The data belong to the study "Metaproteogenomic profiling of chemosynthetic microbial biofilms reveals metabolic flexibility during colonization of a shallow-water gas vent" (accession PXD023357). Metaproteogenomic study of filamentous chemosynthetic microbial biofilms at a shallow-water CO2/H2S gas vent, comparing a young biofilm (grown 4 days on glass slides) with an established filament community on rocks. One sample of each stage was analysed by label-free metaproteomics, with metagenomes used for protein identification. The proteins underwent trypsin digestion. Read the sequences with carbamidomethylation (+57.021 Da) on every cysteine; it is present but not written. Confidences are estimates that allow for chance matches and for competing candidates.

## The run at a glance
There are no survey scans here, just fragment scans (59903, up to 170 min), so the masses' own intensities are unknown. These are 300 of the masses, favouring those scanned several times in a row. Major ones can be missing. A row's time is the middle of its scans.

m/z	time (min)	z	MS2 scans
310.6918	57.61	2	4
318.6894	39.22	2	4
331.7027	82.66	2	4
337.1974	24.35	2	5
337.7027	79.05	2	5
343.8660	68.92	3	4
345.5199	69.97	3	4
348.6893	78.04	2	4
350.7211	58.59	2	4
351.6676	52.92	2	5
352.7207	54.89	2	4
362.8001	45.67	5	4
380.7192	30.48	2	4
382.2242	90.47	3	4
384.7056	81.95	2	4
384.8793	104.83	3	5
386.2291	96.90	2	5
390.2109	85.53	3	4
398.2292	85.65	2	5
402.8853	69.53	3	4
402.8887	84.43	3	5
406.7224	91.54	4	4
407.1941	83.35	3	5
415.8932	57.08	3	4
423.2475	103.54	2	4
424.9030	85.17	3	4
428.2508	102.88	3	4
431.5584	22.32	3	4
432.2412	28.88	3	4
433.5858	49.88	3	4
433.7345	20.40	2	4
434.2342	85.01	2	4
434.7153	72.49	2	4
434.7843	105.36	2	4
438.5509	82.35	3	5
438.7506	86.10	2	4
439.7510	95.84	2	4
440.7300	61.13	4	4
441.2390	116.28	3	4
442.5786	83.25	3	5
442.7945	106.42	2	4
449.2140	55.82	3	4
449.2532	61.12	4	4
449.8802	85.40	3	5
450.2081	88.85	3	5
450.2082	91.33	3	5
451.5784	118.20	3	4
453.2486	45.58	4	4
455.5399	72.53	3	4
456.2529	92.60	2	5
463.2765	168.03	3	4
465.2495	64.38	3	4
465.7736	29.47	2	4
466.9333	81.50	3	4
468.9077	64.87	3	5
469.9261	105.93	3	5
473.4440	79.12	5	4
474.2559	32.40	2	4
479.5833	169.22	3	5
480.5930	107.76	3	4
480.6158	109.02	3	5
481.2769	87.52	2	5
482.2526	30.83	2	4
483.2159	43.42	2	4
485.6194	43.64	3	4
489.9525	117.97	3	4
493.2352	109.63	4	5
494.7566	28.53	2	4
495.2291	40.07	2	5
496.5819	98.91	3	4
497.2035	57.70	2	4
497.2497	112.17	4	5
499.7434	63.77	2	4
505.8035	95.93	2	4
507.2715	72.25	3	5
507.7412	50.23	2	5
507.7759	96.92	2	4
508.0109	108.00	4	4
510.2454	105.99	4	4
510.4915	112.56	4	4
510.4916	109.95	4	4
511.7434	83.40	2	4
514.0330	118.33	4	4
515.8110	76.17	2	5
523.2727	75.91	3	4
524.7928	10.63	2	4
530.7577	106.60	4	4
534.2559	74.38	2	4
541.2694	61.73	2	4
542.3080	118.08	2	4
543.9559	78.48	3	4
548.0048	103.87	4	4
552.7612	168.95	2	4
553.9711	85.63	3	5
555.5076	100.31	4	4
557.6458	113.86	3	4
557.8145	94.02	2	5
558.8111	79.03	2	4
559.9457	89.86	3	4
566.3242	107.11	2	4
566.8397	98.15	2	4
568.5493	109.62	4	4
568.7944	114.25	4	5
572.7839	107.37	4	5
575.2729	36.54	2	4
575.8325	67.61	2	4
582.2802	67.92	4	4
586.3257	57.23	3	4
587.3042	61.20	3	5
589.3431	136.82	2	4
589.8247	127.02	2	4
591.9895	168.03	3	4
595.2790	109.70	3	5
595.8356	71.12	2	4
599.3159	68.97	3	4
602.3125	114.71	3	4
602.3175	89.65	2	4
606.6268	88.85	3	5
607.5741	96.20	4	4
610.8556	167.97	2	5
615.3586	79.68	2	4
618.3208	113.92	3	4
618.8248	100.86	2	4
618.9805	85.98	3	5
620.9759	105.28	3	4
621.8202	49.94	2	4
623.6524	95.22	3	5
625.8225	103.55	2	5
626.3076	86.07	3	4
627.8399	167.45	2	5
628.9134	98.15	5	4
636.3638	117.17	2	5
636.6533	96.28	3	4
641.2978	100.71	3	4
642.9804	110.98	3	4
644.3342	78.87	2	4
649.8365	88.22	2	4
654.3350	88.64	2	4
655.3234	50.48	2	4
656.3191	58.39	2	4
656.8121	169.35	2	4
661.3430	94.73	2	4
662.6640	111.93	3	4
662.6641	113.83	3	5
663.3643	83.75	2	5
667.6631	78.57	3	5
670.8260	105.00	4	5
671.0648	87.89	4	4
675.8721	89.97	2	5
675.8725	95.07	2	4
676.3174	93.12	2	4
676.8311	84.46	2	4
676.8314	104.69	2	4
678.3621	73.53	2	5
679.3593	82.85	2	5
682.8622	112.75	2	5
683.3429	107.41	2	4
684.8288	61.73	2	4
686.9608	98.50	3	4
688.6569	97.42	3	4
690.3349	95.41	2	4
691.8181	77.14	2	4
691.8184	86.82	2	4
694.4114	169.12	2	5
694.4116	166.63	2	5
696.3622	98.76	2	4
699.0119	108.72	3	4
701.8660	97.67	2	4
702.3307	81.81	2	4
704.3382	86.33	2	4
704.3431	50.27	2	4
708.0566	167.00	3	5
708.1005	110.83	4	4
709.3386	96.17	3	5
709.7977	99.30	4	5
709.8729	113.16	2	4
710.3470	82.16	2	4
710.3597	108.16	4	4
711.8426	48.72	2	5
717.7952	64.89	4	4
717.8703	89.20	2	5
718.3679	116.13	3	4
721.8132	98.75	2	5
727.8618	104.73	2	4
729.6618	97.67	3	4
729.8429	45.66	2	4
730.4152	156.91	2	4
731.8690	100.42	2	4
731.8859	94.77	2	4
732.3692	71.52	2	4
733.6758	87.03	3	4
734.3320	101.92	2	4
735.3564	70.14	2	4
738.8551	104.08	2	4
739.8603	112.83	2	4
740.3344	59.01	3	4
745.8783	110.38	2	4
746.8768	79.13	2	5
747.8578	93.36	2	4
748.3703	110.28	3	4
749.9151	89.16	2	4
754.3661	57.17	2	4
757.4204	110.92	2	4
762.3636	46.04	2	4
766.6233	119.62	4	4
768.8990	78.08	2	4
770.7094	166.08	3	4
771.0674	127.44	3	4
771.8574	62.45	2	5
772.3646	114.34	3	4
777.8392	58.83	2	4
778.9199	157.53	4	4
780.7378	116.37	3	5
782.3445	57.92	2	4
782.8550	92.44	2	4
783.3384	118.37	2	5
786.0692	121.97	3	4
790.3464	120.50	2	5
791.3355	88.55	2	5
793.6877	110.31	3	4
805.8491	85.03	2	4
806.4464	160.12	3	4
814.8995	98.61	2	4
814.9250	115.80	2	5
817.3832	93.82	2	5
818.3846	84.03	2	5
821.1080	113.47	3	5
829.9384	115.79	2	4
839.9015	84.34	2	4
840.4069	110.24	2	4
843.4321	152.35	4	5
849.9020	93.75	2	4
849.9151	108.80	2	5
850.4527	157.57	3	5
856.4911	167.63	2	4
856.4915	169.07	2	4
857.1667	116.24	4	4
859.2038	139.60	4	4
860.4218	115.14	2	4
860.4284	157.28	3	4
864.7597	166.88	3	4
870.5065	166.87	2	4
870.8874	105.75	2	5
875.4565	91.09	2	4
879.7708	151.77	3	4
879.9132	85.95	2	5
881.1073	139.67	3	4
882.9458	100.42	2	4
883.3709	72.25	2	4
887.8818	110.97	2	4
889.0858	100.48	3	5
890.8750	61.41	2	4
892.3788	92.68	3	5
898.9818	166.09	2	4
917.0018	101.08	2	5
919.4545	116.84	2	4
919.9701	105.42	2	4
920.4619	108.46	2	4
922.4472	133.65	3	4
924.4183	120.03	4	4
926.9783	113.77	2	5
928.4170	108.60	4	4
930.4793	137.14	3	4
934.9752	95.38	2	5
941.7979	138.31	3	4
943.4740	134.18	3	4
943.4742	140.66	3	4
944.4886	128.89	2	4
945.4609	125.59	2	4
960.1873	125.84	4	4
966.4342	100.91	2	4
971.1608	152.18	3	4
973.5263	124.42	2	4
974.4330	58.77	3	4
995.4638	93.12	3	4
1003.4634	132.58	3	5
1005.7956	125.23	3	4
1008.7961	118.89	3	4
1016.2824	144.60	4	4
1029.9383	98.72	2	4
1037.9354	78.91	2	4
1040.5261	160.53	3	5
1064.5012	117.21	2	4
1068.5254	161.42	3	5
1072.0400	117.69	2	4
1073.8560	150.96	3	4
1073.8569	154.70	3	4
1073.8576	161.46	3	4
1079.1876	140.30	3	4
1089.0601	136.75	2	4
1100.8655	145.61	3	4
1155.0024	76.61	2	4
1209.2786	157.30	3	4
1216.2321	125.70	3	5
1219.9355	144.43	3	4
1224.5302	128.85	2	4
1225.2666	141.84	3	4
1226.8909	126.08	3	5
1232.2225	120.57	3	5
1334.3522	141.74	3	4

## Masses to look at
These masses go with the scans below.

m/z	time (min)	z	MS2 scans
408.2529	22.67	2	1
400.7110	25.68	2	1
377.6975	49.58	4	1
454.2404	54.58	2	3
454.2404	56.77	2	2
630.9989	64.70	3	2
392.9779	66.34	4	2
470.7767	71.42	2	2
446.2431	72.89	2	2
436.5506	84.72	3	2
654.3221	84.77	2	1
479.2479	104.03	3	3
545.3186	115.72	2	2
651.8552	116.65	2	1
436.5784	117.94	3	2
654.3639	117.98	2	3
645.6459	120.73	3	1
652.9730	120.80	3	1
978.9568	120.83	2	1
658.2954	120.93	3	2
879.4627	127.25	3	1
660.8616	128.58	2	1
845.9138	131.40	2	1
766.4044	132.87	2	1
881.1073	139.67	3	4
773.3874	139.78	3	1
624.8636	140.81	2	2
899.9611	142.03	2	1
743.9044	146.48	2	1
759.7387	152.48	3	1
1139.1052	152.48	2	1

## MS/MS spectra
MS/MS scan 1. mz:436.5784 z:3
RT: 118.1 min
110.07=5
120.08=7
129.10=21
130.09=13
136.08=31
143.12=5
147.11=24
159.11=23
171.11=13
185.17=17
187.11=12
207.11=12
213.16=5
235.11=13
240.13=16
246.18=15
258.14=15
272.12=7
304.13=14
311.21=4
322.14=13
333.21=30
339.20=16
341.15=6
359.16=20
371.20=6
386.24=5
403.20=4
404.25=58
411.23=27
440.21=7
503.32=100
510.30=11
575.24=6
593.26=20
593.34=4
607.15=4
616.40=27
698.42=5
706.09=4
Putative peptide: YASVGDVIVASVK (confidence 0.99)
Marked peaks: y_1-H2O (129.10), y_1-NH3 (130.09), Imm-Y (136.08), internal VA-CO (143.12), y_1 (147.11), internal SV-CO (159.11), internal VA (171.11), internal VI-CO (185.17), internal SV (187.11), a_2 (207.11), internal VI (213.16), b_2 (235.11), internal ASV-H2O (240.13), y_2 (246.18), internal ASV (258.14), internal VGD (272.12), b_3-H2O (304.13), b_3 (322.14), y_3 (333.21), internal SVGD (359.16), y_4-H2O (386.24), b_4-H2O (403.20), y_4 (404.25), y_5 (503.32), b_6-H2O (575.24), b_6 (593.26), y_6 (616.40)

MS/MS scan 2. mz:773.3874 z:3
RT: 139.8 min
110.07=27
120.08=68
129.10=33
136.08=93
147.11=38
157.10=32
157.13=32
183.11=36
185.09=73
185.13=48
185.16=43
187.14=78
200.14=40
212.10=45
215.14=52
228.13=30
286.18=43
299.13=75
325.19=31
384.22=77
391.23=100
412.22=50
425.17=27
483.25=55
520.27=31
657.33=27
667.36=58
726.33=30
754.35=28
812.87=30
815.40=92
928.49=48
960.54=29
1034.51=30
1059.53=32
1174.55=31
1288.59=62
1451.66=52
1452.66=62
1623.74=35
Putative peptide: SPNIAIVTAYNDMLSAHEPFK (confidence 0.99)
Marked peaks: Imm-H (110.07), Imm-F (120.08), y_1-H2O (129.10), Imm-Y (136.08), y_1 (147.11), a_2 (157.10), internal IA-CO (157.13), b_2 (185.09), internal IA (185.13), internal NI-CO (200.14), internal PN (212.10), internal NI (228.13), b_3 (299.13), internal PNI (325.19), a_4 (384.22), y_3 (391.23), b_4 (412.22), internal SAHE (425.17), b_5 (483.25), y_4 (520.27), y_5 (657.33), y_12++ (726.33), y_7 (815.40), y_8 (928.49), y_9 (1059.53), y_10 (1174.55), y_11 (1288.59), y_12 (1451.66), y_12 M+1 (1452.66), y_14 (1623.74)

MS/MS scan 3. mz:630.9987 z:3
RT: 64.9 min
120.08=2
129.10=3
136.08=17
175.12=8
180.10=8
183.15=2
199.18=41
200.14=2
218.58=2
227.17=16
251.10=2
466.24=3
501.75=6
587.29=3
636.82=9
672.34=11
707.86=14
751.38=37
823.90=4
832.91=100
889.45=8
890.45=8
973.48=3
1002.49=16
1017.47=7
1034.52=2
Putative peptide: IIYSAAVRPNNPEYQR (confidence 0.99)
Marked peaks: Imm-Y (136.08), y_1 (175.12), a_2 (199.18), b_2 (227.17), internal YS (251.10), y_3 (466.24), y_9++ (587.29), y_10++ (636.82), y_11++ (672.34), y_12++ (707.86), y_13++ (751.38), y_14-H2O++ (823.90), y_14++ (832.91), y_15++ (889.45), y_8 (1017.47)

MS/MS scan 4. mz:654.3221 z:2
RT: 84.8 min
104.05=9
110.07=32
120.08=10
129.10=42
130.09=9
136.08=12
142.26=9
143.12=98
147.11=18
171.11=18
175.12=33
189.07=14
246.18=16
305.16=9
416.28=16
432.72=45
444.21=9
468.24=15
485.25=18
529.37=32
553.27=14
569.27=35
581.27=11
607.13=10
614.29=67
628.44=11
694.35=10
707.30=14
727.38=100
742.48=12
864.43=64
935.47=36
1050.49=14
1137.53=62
Putative peptide: GLSDAHIEYFR (confidence 0.99)
Marked peaks: Imm-H (110.07), Imm-F (120.08), Imm-Y (136.08), a_2 (143.12), b_2 (171.11), y_1 (175.12), y_2-NH3 (305.16), y_6++ (432.72), b_5 (444.21), y_7++ (468.24), y_3 (485.25), a_6 (553.27), y_9++ (569.27), b_6 (581.27), y_4 (614.29), b_7 (694.35), y_5 (727.38), y_6 (864.43), y_7 (935.47), y_8 (1050.49), y_9 (1137.53)

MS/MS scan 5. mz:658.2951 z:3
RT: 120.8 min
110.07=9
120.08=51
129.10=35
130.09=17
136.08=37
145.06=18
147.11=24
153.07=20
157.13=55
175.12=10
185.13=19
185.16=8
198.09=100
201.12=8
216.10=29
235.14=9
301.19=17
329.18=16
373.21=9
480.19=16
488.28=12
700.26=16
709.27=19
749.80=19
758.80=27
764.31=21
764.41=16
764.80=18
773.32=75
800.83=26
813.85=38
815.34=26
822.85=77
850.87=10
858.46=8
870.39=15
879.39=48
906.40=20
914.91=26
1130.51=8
Putative peptide: GSALVTNYDIWNNNPEK plus a calcium ion in place of two protons (+37.947 Da), site not determined (confidence 0.40) / something else (confidence 0.60)
Marked peaks: y_1-H2O (129.10), y_1-NH3 (130.09), Imm-Y (136.08), b_2 (145.06), y_1 (147.11), internal AL-CO (157.13), internal AL (185.13), b_3-H2O (198.09), internal VT (201.12), b_3 (216.10), a_4 (301.19), b_4 (329.18), y_3 (373.21), y_12-H2O++ (764.31), y_12-NH3++ (764.80), y_12++ (773.32), y_13-H2O++ (813.85), y_13++ (822.85), y_14-H2O++ (870.39), y_14++ (879.39), y_15-NH3++ (906.40), y_15++ (914.91)

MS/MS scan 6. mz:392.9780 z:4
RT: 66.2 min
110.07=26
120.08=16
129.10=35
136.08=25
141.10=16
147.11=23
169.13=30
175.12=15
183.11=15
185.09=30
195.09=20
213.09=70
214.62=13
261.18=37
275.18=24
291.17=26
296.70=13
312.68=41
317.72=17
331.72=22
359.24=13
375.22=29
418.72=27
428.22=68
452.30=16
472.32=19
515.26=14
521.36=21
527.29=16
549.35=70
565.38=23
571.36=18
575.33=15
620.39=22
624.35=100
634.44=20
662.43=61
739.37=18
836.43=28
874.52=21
Putative peptide: APVRPVLPDPVHGSK (confidence 0.99)
Marked peaks: Imm-H (110.07), y_1-H2O (129.10), a_2 (141.10), y_1 (147.11), y_4++ (214.62), y_3 (291.17), y_6++ (312.68), y_8++ (418.72), y_4 (428.22), internal VRPV (452.30), y_5 (527.29), internal PVRPV (549.35), b_6 (620.39), y_6 (624.35), internal PVRPVL (662.43), y_7 (739.37), y_8 (836.43)

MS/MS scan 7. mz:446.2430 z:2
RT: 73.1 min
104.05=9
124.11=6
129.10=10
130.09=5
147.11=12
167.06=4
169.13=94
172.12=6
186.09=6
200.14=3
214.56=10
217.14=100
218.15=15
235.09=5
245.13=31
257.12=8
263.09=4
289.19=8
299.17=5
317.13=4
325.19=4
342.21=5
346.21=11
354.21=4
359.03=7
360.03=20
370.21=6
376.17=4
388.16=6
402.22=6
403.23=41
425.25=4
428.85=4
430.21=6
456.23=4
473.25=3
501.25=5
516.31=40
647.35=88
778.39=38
Putative peptide: IMMLGGAAK (confidence 0.99)
Marked peaks: Imm-M (104.05), y_1-H2O (129.10), y_1-NH3 (130.09), y_1 (147.11), internal GGA (186.09), y_2-H2O (200.14), a_2 (217.14), y_2 (218.15), internal MM-CO (235.09), b_2 (245.13), internal GGAA (257.12), internal MM (263.09), y_3 (289.19), internal LGGA (299.17), y_4 (346.21), b_3 (376.17), y_5 (403.23), y_6 (516.31), y_7 (647.35), y_8 (778.39)

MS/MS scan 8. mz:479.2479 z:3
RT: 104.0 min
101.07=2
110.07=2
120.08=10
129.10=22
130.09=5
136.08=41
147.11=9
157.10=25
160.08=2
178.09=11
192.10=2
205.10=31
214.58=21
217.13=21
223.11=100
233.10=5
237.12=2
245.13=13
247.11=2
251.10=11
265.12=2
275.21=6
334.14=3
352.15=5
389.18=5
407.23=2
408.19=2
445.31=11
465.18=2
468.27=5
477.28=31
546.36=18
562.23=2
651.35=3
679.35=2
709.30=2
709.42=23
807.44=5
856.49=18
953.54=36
Putative peptide: SYTMPFYTGLKK (confidence 0.99)
Marked peaks: Imm-F (120.08), y_1-H2O (129.10), y_1-NH3 (130.09), Imm-Y (136.08), y_1 (147.11), internal PF-CO (217.13), a_2 (223.11), b_2-H2O (233.10), internal YT-CO (237.12), internal PF (245.13), internal YT-H2O (247.11), b_2 (251.10), internal YT (265.12), y_2 (275.21), b_3-H2O (334.14), b_3 (352.15), internal PFY (408.19), y_4 (445.31), b_4-H2O (465.18), y_8-H2O++ (468.27), y_8++ (477.28), y_5 (546.36), b_5-H2O (562.23), internal PFYTGL (679.35), b_6-H2O (709.30), y_6 (709.42), y_7 (856.49), y_8 (953.54)

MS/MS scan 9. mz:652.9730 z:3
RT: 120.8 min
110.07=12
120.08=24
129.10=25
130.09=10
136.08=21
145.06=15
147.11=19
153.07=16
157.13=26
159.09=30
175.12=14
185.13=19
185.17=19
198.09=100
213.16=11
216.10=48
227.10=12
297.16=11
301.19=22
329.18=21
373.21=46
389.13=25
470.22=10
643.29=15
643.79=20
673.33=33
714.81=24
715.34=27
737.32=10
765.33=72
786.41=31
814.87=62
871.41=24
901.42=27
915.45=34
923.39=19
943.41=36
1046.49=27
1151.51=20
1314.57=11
Putative peptide: GSALVTNYDIWNNNPEK and a sodium ion in place of a proton (+21.982 Da), position not fixed by the fragments (confidence 0.90)
Marked peaks: y_1-H2O (129.10), y_1-NH3 (130.09), Imm-Y (136.08), b_2 (145.06), y_1 (147.11), internal AL-CO (157.13), Imm-W (159.09), internal AL (185.13), internal LV-CO (185.17), b_3-H2O (198.09), internal LV (213.16), b_3 (216.10), internal PE (227.10), a_4 (301.19), b_4 (329.18), y_3 (373.21), y_4-NH3 (470.22), y_11++ (714.81), y_6 (715.34), y_12++ (765.33), y_13++ (814.87), y_14++ (871.41), y_7 (901.42), b_9 (943.41), y_9 (1151.51), y_10 (1314.57)

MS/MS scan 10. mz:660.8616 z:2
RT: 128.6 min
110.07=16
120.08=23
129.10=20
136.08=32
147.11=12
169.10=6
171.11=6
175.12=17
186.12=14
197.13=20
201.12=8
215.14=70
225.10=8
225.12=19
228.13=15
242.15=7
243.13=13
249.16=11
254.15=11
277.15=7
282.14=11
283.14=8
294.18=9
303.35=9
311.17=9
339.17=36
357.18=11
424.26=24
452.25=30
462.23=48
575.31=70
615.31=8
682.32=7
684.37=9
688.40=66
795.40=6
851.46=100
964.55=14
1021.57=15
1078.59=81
Putative peptide: ELGGLYILGTER (confidence 0.55) / ELGGLYIIGTER (confidence 0.45)
Marked peaks, taking the likeliest candidate: Imm-Y (136.08), internal LG (171.11), y_1 (175.12), a_2 (215.14), b_2-H2O (225.12), internal LGG (228.13), b_2 (243.13), internal LY-CO (249.16), internal LY (277.15), b_3-H2O (282.14), b_4-H2O (339.17), b_4 (357.18), b_5-H2O (452.25), y_4 (462.23), y_5 (575.31), b_6-H2O (615.31), y_6 (688.40), y_7 (851.46), y_8 (964.55), y_9 (1021.57), y_10 (1078.59)

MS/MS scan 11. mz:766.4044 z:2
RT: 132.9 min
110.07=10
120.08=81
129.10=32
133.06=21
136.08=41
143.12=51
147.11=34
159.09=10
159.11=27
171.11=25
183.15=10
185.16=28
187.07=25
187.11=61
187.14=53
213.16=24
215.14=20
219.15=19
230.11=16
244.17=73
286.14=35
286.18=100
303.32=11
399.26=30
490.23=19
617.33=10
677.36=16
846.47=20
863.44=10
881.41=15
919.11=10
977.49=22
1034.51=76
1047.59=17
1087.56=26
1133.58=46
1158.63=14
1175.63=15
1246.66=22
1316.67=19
Putative peptide: GIDAESIEVNFIPK (confidence 0.90)
Marked peaks: Imm-F (120.08), y_1-H2O (129.10), a_2 (143.12), y_1 (147.11), b_2 (171.11), y_2 (244.17), b_3 (286.14), internal EVNF (490.23), y_7 (846.47), y_10 (1175.63), y_11 (1246.66)
Probably co-isolated: SVVIVGGGWGGLTMAK, 2+, precursor 766.42. Ions: b_2 (187.11), b_3 (286.18), b_4 (399.26), y_7 (677.36), y_8 (863.44), y_10 (977.49), y_11 (1034.51), y_12 (1133.58)

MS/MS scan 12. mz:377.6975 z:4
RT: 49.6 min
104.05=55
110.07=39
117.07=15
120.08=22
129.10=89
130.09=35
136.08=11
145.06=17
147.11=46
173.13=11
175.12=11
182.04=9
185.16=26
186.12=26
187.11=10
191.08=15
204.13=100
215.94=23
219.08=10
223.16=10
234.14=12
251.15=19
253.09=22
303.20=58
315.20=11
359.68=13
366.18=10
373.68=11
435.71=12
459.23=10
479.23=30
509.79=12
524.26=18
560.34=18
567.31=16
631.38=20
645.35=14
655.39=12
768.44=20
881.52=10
Putative peptide: no reliable match

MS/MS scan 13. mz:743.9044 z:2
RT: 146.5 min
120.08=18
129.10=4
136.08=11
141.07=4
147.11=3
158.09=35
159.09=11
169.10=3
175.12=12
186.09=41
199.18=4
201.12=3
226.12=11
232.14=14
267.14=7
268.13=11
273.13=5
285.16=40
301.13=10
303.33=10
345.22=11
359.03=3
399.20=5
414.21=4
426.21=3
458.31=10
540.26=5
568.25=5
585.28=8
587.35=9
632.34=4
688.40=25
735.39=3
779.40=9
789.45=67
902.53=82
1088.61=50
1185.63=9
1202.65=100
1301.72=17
Putative peptide: NAVNWLTTELLGR (confidence 0.99)
Marked peaks: a_2 (158.09), Imm-W (159.09), y_1 (175.12), b_2 (186.09), y_2 (232.14), b_3-H2O (267.14), b_3-NH3 (268.13), internal NW-CO (273.13), b_3 (285.16), internal NW (301.13), y_3 (345.22), b_4 (399.20), internal NWL (414.21), y_4 (458.31), b_5-NH3 (568.25), b_5 (585.28), y_5 (587.35), y_6 (688.40), prec-NH3++ (735.39), y_7 (789.45), y_8 (902.53), y_9 (1088.61), y_10-NH3 (1185.63), y_10 (1202.65), y_11 (1301.72)

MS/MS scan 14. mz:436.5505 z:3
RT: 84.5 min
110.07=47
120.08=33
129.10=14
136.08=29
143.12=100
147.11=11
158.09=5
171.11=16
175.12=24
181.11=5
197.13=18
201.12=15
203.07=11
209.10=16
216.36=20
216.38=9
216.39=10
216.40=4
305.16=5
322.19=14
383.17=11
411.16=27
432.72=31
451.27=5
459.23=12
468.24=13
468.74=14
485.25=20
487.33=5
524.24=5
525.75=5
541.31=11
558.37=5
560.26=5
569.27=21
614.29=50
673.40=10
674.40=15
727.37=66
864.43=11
The same neutral mass as scan 4, at another charge and at about the same time. The peaks in common include scan 4's y_1, y_3, y_4, y_5, y_6, y_6++, y_7++ and y_9++.
Putative peptide: GLSDAHIEYFR (confidence 0.99)
Marked peaks: Imm-H (110.07), Imm-F (120.08), Imm-Y (136.08), a_2 (143.12), y_1-NH3 (158.09), b_2 (171.11), y_1 (175.12), internal AH-CO (181.11), internal LS (201.12), internal SD (203.07), internal AH (209.10), y_2-NH3 (305.16), y_2 (322.19), internal SDAH (411.16), y_6++ (432.72), y_7-H2O++ (459.23), y_7++ (468.24), y_7++ M+1 (468.74), y_3 (485.25), y_8++ (525.75), y_9-H2O++ (560.26), y_9++ (569.27), y_4 (614.29), y_5 (727.37), y_6 (864.43)

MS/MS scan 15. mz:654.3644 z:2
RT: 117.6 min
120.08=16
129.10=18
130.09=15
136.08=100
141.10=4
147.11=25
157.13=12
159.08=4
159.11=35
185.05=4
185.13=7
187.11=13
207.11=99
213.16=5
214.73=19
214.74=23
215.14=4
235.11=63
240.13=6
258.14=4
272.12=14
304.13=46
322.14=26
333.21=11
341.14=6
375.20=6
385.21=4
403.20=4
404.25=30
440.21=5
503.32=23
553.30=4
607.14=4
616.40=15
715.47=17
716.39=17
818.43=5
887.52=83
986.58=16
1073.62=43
The same neutral mass as scan 1, at another charge. Recurring here: scan 1's b_2, b_3, y_1, y_3, y_4, y_5 and y_6.
Putative peptide: YASVGDVIVASVK (confidence 0.99)
Marked peaks: y_1-H2O (129.10), y_1-NH3 (130.09), Imm-Y (136.08), y_1 (147.11), internal AS (159.08), internal SV-CO (159.11), internal SV (187.11), a_2 (207.11), internal VI (213.16), b_2 (235.11), internal ASV-H2O (240.13), internal ASV (258.14), internal VGD (272.12), b_3-H2O (304.13), b_3 (322.14), y_3 (333.21), internal GDVI (385.21), b_4-H2O (403.20), y_4 (404.25), y_5 (503.32), y_6 (616.40), y_7 (715.47), y_9 (887.52), y_10 (986.58), y_11 (1073.62)

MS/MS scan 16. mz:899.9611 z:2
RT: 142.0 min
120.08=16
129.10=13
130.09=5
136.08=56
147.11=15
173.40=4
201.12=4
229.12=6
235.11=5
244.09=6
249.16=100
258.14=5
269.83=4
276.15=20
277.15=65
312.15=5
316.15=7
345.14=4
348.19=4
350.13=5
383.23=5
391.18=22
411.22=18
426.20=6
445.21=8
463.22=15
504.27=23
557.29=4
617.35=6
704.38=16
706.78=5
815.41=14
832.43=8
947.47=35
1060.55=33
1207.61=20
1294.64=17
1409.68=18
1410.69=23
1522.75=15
Putative peptide: LYLDSFIDQSIIDEK (confidence 0.99)
Marked peaks: Imm-F (120.08), y_1-H2O (129.10), y_1-NH3 (130.09), Imm-Y (136.08), y_1 (147.11), internal SI (201.12), internal LD (229.12), internal SF (235.11), internal DQ (244.09), a_2 (249.16), y_2-H2O (258.14), y_2 (276.15), b_2 (277.15), internal LDS (316.15), internal SFI (348.19), internal DSF (350.13), y_3 (391.18), internal LDSF (463.22), y_4 (504.27), y_5 (617.35), y_6 (704.38), y_7-NH3 (815.41), y_7 (832.43), y_8 (947.47), y_9 (1060.55), y_10 (1207.61), y_11 (1294.64), y_12 (1409.68), y_12 M+1 (1410.69), y_13 (1522.75)

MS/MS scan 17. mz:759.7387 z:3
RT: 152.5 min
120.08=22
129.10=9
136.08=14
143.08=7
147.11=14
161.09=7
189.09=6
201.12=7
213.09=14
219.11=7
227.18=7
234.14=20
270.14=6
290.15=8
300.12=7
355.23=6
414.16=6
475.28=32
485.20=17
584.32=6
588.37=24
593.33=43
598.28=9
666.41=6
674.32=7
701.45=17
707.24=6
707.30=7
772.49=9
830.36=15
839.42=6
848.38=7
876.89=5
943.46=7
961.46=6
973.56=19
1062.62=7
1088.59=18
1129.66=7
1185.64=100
Putative peptide: STTSAMLSSIIPN[Deamidated]SNALIGAISK (confidence 0.90)
Marked peaks: y_1-H2O (129.10), y_1 (147.11), a_2 (161.09), b_2 (189.09), y_4-NH3++ (201.12), internal PN[Deamidated] (213.09), internal II (227.18), y_2 (234.14), internal PN[Deamidated]S (300.12), internal ALIG (355.23), internal PN[Deamidated]SN (414.16), y_5 (475.28), internal PN[Deamidated]SNA (485.20), y_12-H2O++ (584.32), y_6 (588.37), y_12++ (593.33), internal PN[Deamidated]SNAL (598.28), b_7-H2O (674.32), y_7 (701.45), y_8 (772.49), b_9-H2O (848.38), b_10-H2O (961.46), y_10 (973.56), y_11 (1088.59), y_12 (1185.64)

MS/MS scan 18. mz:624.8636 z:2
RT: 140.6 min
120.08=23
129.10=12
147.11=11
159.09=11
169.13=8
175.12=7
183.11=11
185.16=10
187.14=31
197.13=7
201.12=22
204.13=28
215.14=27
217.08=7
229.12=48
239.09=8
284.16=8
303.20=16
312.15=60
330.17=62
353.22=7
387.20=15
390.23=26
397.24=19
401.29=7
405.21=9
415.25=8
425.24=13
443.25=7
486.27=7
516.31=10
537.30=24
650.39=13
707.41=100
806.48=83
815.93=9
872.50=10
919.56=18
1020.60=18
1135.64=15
Putative peptide: LDTLVGLFSVGK (confidence 0.99)
Marked peaks: Imm-F (120.08), y_1-H2O (129.10), y_1 (147.11), internal TL-CO (187.14), internal TL-H2O (197.13), a_2 (201.12), y_2 (204.13), internal TL (215.14), internal DT (217.08), b_2 (229.12), y_3 (303.20), b_3-H2O (312.15), b_3 (330.17), y_4 (390.23), internal GLFS (405.21), a_4 (415.25), b_4-H2O (425.24), b_4 (443.25), y_5 (537.30), y_6 (650.39), y_7 (707.41), y_8 (806.48), y_9 (919.56), y_10 (1020.60), y_11 (1135.64)

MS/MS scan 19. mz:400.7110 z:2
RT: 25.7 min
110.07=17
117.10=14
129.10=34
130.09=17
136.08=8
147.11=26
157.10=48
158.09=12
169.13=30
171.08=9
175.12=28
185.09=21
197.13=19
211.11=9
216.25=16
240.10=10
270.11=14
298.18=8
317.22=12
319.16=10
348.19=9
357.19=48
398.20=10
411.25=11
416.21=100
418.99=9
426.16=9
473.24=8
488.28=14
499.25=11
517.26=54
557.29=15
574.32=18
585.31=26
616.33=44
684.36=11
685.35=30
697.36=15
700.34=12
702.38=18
Putative peptide: SPVTPGDK (confidence 0.99)
Marked peaks: y_1-H2O (129.10), y_1-NH3 (130.09), y_1 (147.11), a_2 (157.10), internal PV-CO (169.13), b_2 (185.09), internal PV (197.13), internal PGD (270.11), internal PVT (298.18), y_3 (319.16), y_7-H2O++ (348.19), y_7++ (357.19), y_4-H2O (398.20), y_4 (416.21), y_5-H2O (499.25), y_5 (517.26), y_6 (616.33)

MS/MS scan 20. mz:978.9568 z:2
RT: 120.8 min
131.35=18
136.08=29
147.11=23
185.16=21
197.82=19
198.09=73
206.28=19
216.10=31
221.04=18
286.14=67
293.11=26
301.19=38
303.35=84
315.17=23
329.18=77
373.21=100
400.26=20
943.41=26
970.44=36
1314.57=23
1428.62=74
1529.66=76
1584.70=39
The same neutral mass as scan 9, in a different charge state and at about the same time. Recurring here: scan 9's b_3, b_4, b_9, y_1, y_3 and y_10.
Putative peptide: GSALVTNYDIWNNNPEK + a sodium ion in place of a proton (+21.982 Da) (site open) (confidence 0.90)
Marked peaks: Imm-Y (136.08), y_1 (147.11), b_3-H2O (198.09), b_3 (216.10), a_4 (301.19), internal VTN (315.17), b_4 (329.18), y_3 (373.21), b_9 (943.41), prec-NH3++ (970.44), y_10 (1314.57), y_11 (1428.62), y_12 (1529.66), b_14 (1584.70)

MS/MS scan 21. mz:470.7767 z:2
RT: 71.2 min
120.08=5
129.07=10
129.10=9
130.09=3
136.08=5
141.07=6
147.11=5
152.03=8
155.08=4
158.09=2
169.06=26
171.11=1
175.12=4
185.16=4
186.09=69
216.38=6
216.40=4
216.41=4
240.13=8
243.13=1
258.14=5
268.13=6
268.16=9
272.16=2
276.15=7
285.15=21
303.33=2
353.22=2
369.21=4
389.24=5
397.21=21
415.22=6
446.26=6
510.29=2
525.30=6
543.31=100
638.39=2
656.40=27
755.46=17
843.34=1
Putative peptide: GQVIPGLEK (confidence 0.99)
Marked peaks: y_1-H2O (129.10), y_1-NH3 (130.09), y_1 (147.11), internal PG (155.08), a_2 (158.09), b_2-NH3 (169.06), internal GL (171.11), b_2 (186.09), internal LE (243.13), y_2-H2O (258.14), b_3-NH3 (268.13), internal IPG (268.16), y_5++ (272.16), y_2 (276.15), b_3 (285.15), y_3 (389.24), internal PGLE (397.21), y_4 (446.26), y_5-H2O (525.30), y_5 (543.31), y_6-H2O (638.39), y_6 (656.40), y_7 (755.46)

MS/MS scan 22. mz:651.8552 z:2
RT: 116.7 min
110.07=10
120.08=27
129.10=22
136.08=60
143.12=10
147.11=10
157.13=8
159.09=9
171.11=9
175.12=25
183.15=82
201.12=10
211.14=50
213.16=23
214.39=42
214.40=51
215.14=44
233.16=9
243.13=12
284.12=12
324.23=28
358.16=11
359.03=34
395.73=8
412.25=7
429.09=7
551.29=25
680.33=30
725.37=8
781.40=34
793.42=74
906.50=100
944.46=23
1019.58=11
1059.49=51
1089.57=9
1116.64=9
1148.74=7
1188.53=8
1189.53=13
Putative peptide: GEPIILEYNVR (confidence 0.99)
Marked peaks: Imm-Y (136.08), y_1 (175.12), b_3 (284.12), internal PII (324.23), y_4 (551.29), y_5 (680.33), y_6 (793.42), y_7 (906.50), y_8 (1019.58), y_9 (1116.64)

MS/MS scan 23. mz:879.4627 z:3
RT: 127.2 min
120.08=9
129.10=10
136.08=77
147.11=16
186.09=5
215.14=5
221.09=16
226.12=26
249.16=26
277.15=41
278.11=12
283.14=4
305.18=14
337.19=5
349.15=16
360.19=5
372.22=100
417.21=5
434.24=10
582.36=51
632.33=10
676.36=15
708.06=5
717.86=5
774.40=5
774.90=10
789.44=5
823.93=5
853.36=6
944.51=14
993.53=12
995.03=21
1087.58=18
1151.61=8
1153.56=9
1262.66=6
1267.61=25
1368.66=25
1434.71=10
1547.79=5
Putative peptide: LGYGAGQTGALVIGDHGQNMIPLPQK isolated at M+1 (confidence 0.90)
Marked peaks: y_1-H2O (129.10), Imm-Y (136.08), y_1 (147.11), internal GQ (186.09), internal GY (221.09), internal PQ (226.12), internal GYG (278.11), internal GYGA (349.15), y_3 (372.22), y_5 (582.36), y_13++ (717.86), y_14++ (774.40), y_14++ M+1 (774.90), y_15++ (823.93), y_18++ (944.51), y_19++ (995.03), y_21++ (1087.58), y_23++ (1151.61), y_11 (1262.66), y_13 (1434.71), y_14 (1547.79)

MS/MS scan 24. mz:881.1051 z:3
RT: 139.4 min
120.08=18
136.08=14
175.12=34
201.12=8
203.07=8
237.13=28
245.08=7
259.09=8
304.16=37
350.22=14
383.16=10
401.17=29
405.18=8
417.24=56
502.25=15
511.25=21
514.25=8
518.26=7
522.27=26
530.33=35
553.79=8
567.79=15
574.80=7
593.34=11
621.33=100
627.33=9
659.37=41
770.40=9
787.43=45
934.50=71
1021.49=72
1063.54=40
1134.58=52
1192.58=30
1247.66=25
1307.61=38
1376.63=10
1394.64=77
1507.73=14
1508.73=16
Putative peptide: VHVGDVPTTDLLSDEEFQEIIER (confidence 0.99)
Marked peaks: Imm-F (120.08), y_1 (175.12), internal LS (201.12), internal SD (203.07), b_2 (237.13), internal DE (245.08), internal EE (259.09), y_2 (304.16), internal EFQ (405.18), y_3 (417.24), b_10-H2O++ (502.25), b_10++ (511.25), internal FQEI (518.26), y_4 (530.33), b_11++ (567.79), y_5 (659.37), y_6-NH3 (770.40), y_6 (787.43), y_7 (934.50), b_10 (1021.49), y_8 (1063.54), b_11 (1134.58), y_9 (1192.58), b_12 (1247.66), y_10 (1307.61), y_11-H2O (1376.63), y_11 (1394.64), y_12 (1507.73), y_12 M+1 (1508.73)

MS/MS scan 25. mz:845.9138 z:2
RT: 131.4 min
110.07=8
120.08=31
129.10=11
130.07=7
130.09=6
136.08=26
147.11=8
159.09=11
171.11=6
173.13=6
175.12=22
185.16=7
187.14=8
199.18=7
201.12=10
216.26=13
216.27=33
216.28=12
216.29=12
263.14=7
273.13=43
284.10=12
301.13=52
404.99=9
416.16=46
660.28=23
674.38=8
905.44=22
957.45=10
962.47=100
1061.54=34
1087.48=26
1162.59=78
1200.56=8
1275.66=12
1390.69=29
Putative peptide: NWDITVGCIQESIR (confidence 0.99)
Marked peaks: Imm-W (159.09), internal TV-CO (173.13), y_1 (175.12), internal TV (201.12), a_2 (273.13), b_2-NH3 (284.10), b_2 (301.13), b_3 (416.16), y_7 (905.44), y_8 (962.47), y_9 (1061.54), y_10 (1162.59), y_11 (1275.66), y_12 (1390.69)

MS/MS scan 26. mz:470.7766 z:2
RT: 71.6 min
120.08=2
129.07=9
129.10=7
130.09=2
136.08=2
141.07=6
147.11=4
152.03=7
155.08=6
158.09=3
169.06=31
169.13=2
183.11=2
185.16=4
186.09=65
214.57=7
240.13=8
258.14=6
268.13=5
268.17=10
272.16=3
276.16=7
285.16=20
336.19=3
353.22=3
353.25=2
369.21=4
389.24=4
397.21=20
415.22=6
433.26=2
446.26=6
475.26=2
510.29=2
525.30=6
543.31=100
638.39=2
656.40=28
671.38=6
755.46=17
The same precursor as scan 21 and at about the same time. The peaks in common include that scan's y_1, y_2, y_3, y_4, y_5, y_5++, y_6 and y_7.
Putative peptide: GQVIPGLEK (confidence 0.99)
Marked peaks: y_1-H2O (129.10), y_1-NH3 (130.09), y_1 (147.11), internal PG (155.08), a_2 (158.09), b_2-NH3 (169.06), b_2 (186.09), y_2-H2O (258.14), b_3-NH3 (268.13), internal IPG (268.17), y_5++ (272.16), y_2 (276.16), b_3 (285.16), y_3 (389.24), internal PGLE (397.21), y_8-H2O++ (433.26), y_4 (446.26), y_5-H2O (525.30), y_5 (543.31), y_6-H2O (638.39), y_6 (656.40), y_7 (755.46)

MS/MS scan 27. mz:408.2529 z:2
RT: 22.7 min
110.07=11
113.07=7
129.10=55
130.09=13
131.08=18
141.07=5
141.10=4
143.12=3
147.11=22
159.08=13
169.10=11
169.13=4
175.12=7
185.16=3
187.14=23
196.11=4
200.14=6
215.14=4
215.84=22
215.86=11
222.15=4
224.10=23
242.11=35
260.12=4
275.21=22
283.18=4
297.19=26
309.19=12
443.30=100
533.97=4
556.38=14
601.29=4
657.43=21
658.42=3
Putative peptide: GTTIPAKK (confidence 0.98)
Marked peaks: y_1-H2O (129.10), y_1-NH3 (130.09), a_2 (131.08), b_2-H2O (141.07), internal PA-CO (141.10), y_1 (147.11), b_2 (159.08), internal PA (169.10), internal TI-CO (187.14), internal AK (200.14), internal TI (215.14), y_4++ (222.15), b_3-H2O (242.11), b_3 (260.12), y_2 (275.21), internal PAK (297.19), y_4 (443.30), y_5 (556.38), y_6 (657.43)

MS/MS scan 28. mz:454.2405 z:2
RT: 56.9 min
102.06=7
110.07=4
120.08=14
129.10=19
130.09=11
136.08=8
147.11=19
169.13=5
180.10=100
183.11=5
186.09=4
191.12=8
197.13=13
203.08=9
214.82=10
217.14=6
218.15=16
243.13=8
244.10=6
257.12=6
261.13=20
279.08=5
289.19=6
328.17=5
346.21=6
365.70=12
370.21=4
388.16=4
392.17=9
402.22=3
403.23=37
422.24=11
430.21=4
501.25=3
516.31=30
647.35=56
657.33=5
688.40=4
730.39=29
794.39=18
Compared with scan 7, this peptide measures about 16.00 Da heavier. Shared peaks include scan 7's y_1, y_2, y_3, y_4, y_5, y_6 and y_7. Shifted by that mass: scan 7's b_2 to 261.13, b_3 to 392.17, y_8 to 794.39.
Putative peptide: IM[Oxidation]MLGGAAK (confidence 0.99)
Marked peaks: y_1-H2O (129.10), y_1-NH3 (130.09), y_1 (147.11), internal GGA (186.09), b_2-CH4SO (197.13), y_2 (218.15), internal GGAA (257.12), b_2 (261.13), internal M[Oxidation]M (279.08), y_3 (289.19), b_3-CH4SO (328.17), y_4 (346.21), b_3 (392.17), y_5 (403.23), prec-CH4SO++ (422.24), y_6 (516.31), y_7 (647.35), y_8-CH4SO (730.39), y_8 (794.39)

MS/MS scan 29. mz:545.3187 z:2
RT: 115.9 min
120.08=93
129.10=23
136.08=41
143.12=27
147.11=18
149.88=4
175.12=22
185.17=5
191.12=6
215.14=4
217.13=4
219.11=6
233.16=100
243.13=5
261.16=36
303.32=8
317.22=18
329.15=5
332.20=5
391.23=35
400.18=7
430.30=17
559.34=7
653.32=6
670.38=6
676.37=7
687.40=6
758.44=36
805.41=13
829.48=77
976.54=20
Putative peptide: LFAAQELGLK (confidence 0.99)
Marked peaks: Imm-F (120.08), y_1-H2O (129.10), y_1 (147.11), internal FA-CO (191.12), internal EL-CO (215.14), internal FA (219.11), a_2 (233.16), internal EL (243.13), b_2 (261.16), y_3 (317.22), internal AQE (329.15), b_3 (332.20), internal AAQE (400.18), y_4 (430.30), y_5 (559.34), y_6-NH3 (670.38), y_6 (687.40), y_7 (758.44), y_8 (829.48), y_9 (976.54)

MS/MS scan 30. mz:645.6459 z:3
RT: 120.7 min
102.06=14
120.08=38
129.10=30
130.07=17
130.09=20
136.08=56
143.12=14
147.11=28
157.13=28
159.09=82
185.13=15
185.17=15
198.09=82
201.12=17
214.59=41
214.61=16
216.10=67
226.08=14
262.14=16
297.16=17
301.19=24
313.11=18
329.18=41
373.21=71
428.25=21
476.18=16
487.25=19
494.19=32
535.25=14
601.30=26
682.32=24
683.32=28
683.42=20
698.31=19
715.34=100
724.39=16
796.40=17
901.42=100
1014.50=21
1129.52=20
Compared with scan 9, this peptide measures about 21.98 Da lighter. Shared peaks include scan 9's b_3, b_4, y_1, y_3, y_6 and y_7. Moved by the same mass: that scan's y_9 to 1129.52.
Putative peptide: GSALVTNYDIWNNNPEK (confidence 0.99)
Marked peaks: Imm-E (102.06), y_1-H2O (129.10), y_1-NH3 (130.09), Imm-Y (136.08), y_1 (147.11), internal AL-CO (157.13), Imm-W (159.09), internal AL (185.13), b_3-H2O (198.09), internal VT (201.12), b_3 (216.10), a_4 (301.19), b_4 (329.18), y_3 (373.21), b_5 (428.25), y_4 (487.25), internal TNYD (494.19), y_5 (601.30), y_6-NH3 (698.31), y_6 (715.34), y_7 (901.42), y_8 (1014.50), y_9 (1129.52)

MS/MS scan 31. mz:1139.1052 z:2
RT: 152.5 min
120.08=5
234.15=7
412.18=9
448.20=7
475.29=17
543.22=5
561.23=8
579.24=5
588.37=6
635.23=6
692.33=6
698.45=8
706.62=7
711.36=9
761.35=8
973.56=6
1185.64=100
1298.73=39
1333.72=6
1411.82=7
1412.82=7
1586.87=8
Same neutral mass as scan 17, in a different charge state and at about the same time. Recurring here: scan 17's y_2, y_5, y_6, y_10 and y_12.
Putative peptide: STTSAMLSSIIPN[Deamidated]SNALIGAISK (confidence 0.80) / STTSAMLSSIIPNSN[Deamidated]ALIGAISK (confidence 0.10)
Marked peaks, taking the likeliest candidate: y_2 (234.15), b_5 (448.20), y_5 (475.29), b_6-H2O (561.23), b_6 (579.24), y_6 (588.37), b_7 (692.33), b_8-H2O (761.35), y_10 (973.56), y_12 (1185.64), y_13 (1298.73), y_14 (1411.82), y_14 M+1 (1412.82)

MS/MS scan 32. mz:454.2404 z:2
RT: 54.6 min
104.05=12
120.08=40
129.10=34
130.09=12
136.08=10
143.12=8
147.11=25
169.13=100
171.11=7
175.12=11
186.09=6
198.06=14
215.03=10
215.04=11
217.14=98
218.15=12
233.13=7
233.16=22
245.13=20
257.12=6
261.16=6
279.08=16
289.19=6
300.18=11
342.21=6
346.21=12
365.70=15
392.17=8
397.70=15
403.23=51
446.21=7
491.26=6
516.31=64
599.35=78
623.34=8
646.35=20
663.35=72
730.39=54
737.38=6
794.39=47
The same precursor as scan 28, but 2 min earlier. A modification may sit on another residue here, which would move the fragments between the two sites. Shared peaks include scan 28's b_3, y_1, y_2, y_3, y_4, y_5, y_6 and y_8.
Putative peptide: IMM[Oxidation]LGGAAK (confidence 0.99)
Marked peaks: Imm-M (104.05), y_1-H2O (129.10), y_1-NH3 (130.09), internal LG-CO (143.12), y_1 (147.11), internal LG (171.11), internal GGA (186.09), a_2 (217.14), y_2 (218.15), b_2 (245.13), internal GGAA (257.12), internal MM[Oxidation] (279.08), y_3 (289.19), y_4 (346.21), y_8-CH4SO++ (365.70), b_3 (392.17), y_8++ (397.70), y_5 (403.23), y_6 (516.31), y_7-CH4SO (599.35), y_7 (663.35), y_8-CH4SO (730.39), y_8 (794.39)

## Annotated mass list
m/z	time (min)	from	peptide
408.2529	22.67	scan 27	GTTIPAKK
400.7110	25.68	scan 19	SPVTPGDK
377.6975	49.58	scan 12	not assigned
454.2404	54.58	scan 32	IMM[Oxidation]LGGAAK
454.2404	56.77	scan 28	IM[Oxidation]MLGGAAK
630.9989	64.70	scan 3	IIYSAAVRPNNPEYQR
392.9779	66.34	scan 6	APVRPVLPDPVHGSK
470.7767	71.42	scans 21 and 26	GQVIPGLEK
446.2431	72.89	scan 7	IMMLGGAAK
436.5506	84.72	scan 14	GLSDAHIEYFR
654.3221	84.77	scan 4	GLSDAHIEYFR
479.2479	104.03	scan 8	SYTMPFYTGLKK
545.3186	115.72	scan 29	LFAAQELGLK
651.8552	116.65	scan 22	GEPIILEYNVR
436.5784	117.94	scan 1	YASVGDVIVASVK
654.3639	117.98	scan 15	YASVGDVIVASVK
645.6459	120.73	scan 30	GSALVTNYDIWNNNPEK
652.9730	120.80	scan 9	GSALVTNYDIWNNNPEK with a sodium ion in place of a proton (+21.982 Da); the site is not settled
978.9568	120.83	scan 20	GSALVTNYDIWNNNPEK with a sodium ion in place of a proton (+21.982 Da) (unlocalised)
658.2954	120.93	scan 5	GSALVTNYDIWNNNPEK with a calcium ion in place of two protons (+37.947 Da); the site is not settled (only a guess)
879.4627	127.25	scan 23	LGYGAGQTGALVIGDHGQNMIPLPQK isolated at M+1
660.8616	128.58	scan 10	ELGGLYILGTER (I or L uncertain)
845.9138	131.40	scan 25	NWDITVGCIQESIR
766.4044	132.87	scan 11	GIDAESIEVNFIPK
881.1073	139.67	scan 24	VHVGDVPTTDLLSDEEFQEIIER
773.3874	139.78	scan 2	SPNIAIVTAYNDMLSAHEPFK
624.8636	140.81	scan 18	LDTLVGLFSVGK
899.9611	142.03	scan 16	LYLDSFIDQSIIDEK
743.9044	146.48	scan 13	NAVNWLTTELLGR
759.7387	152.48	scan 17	STTSAMLSSIIPN[Deamidated]SNALIGAISK
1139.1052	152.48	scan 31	STTSAMLSSIIPN[Deamidated]SNALIGAISK (site uncertain)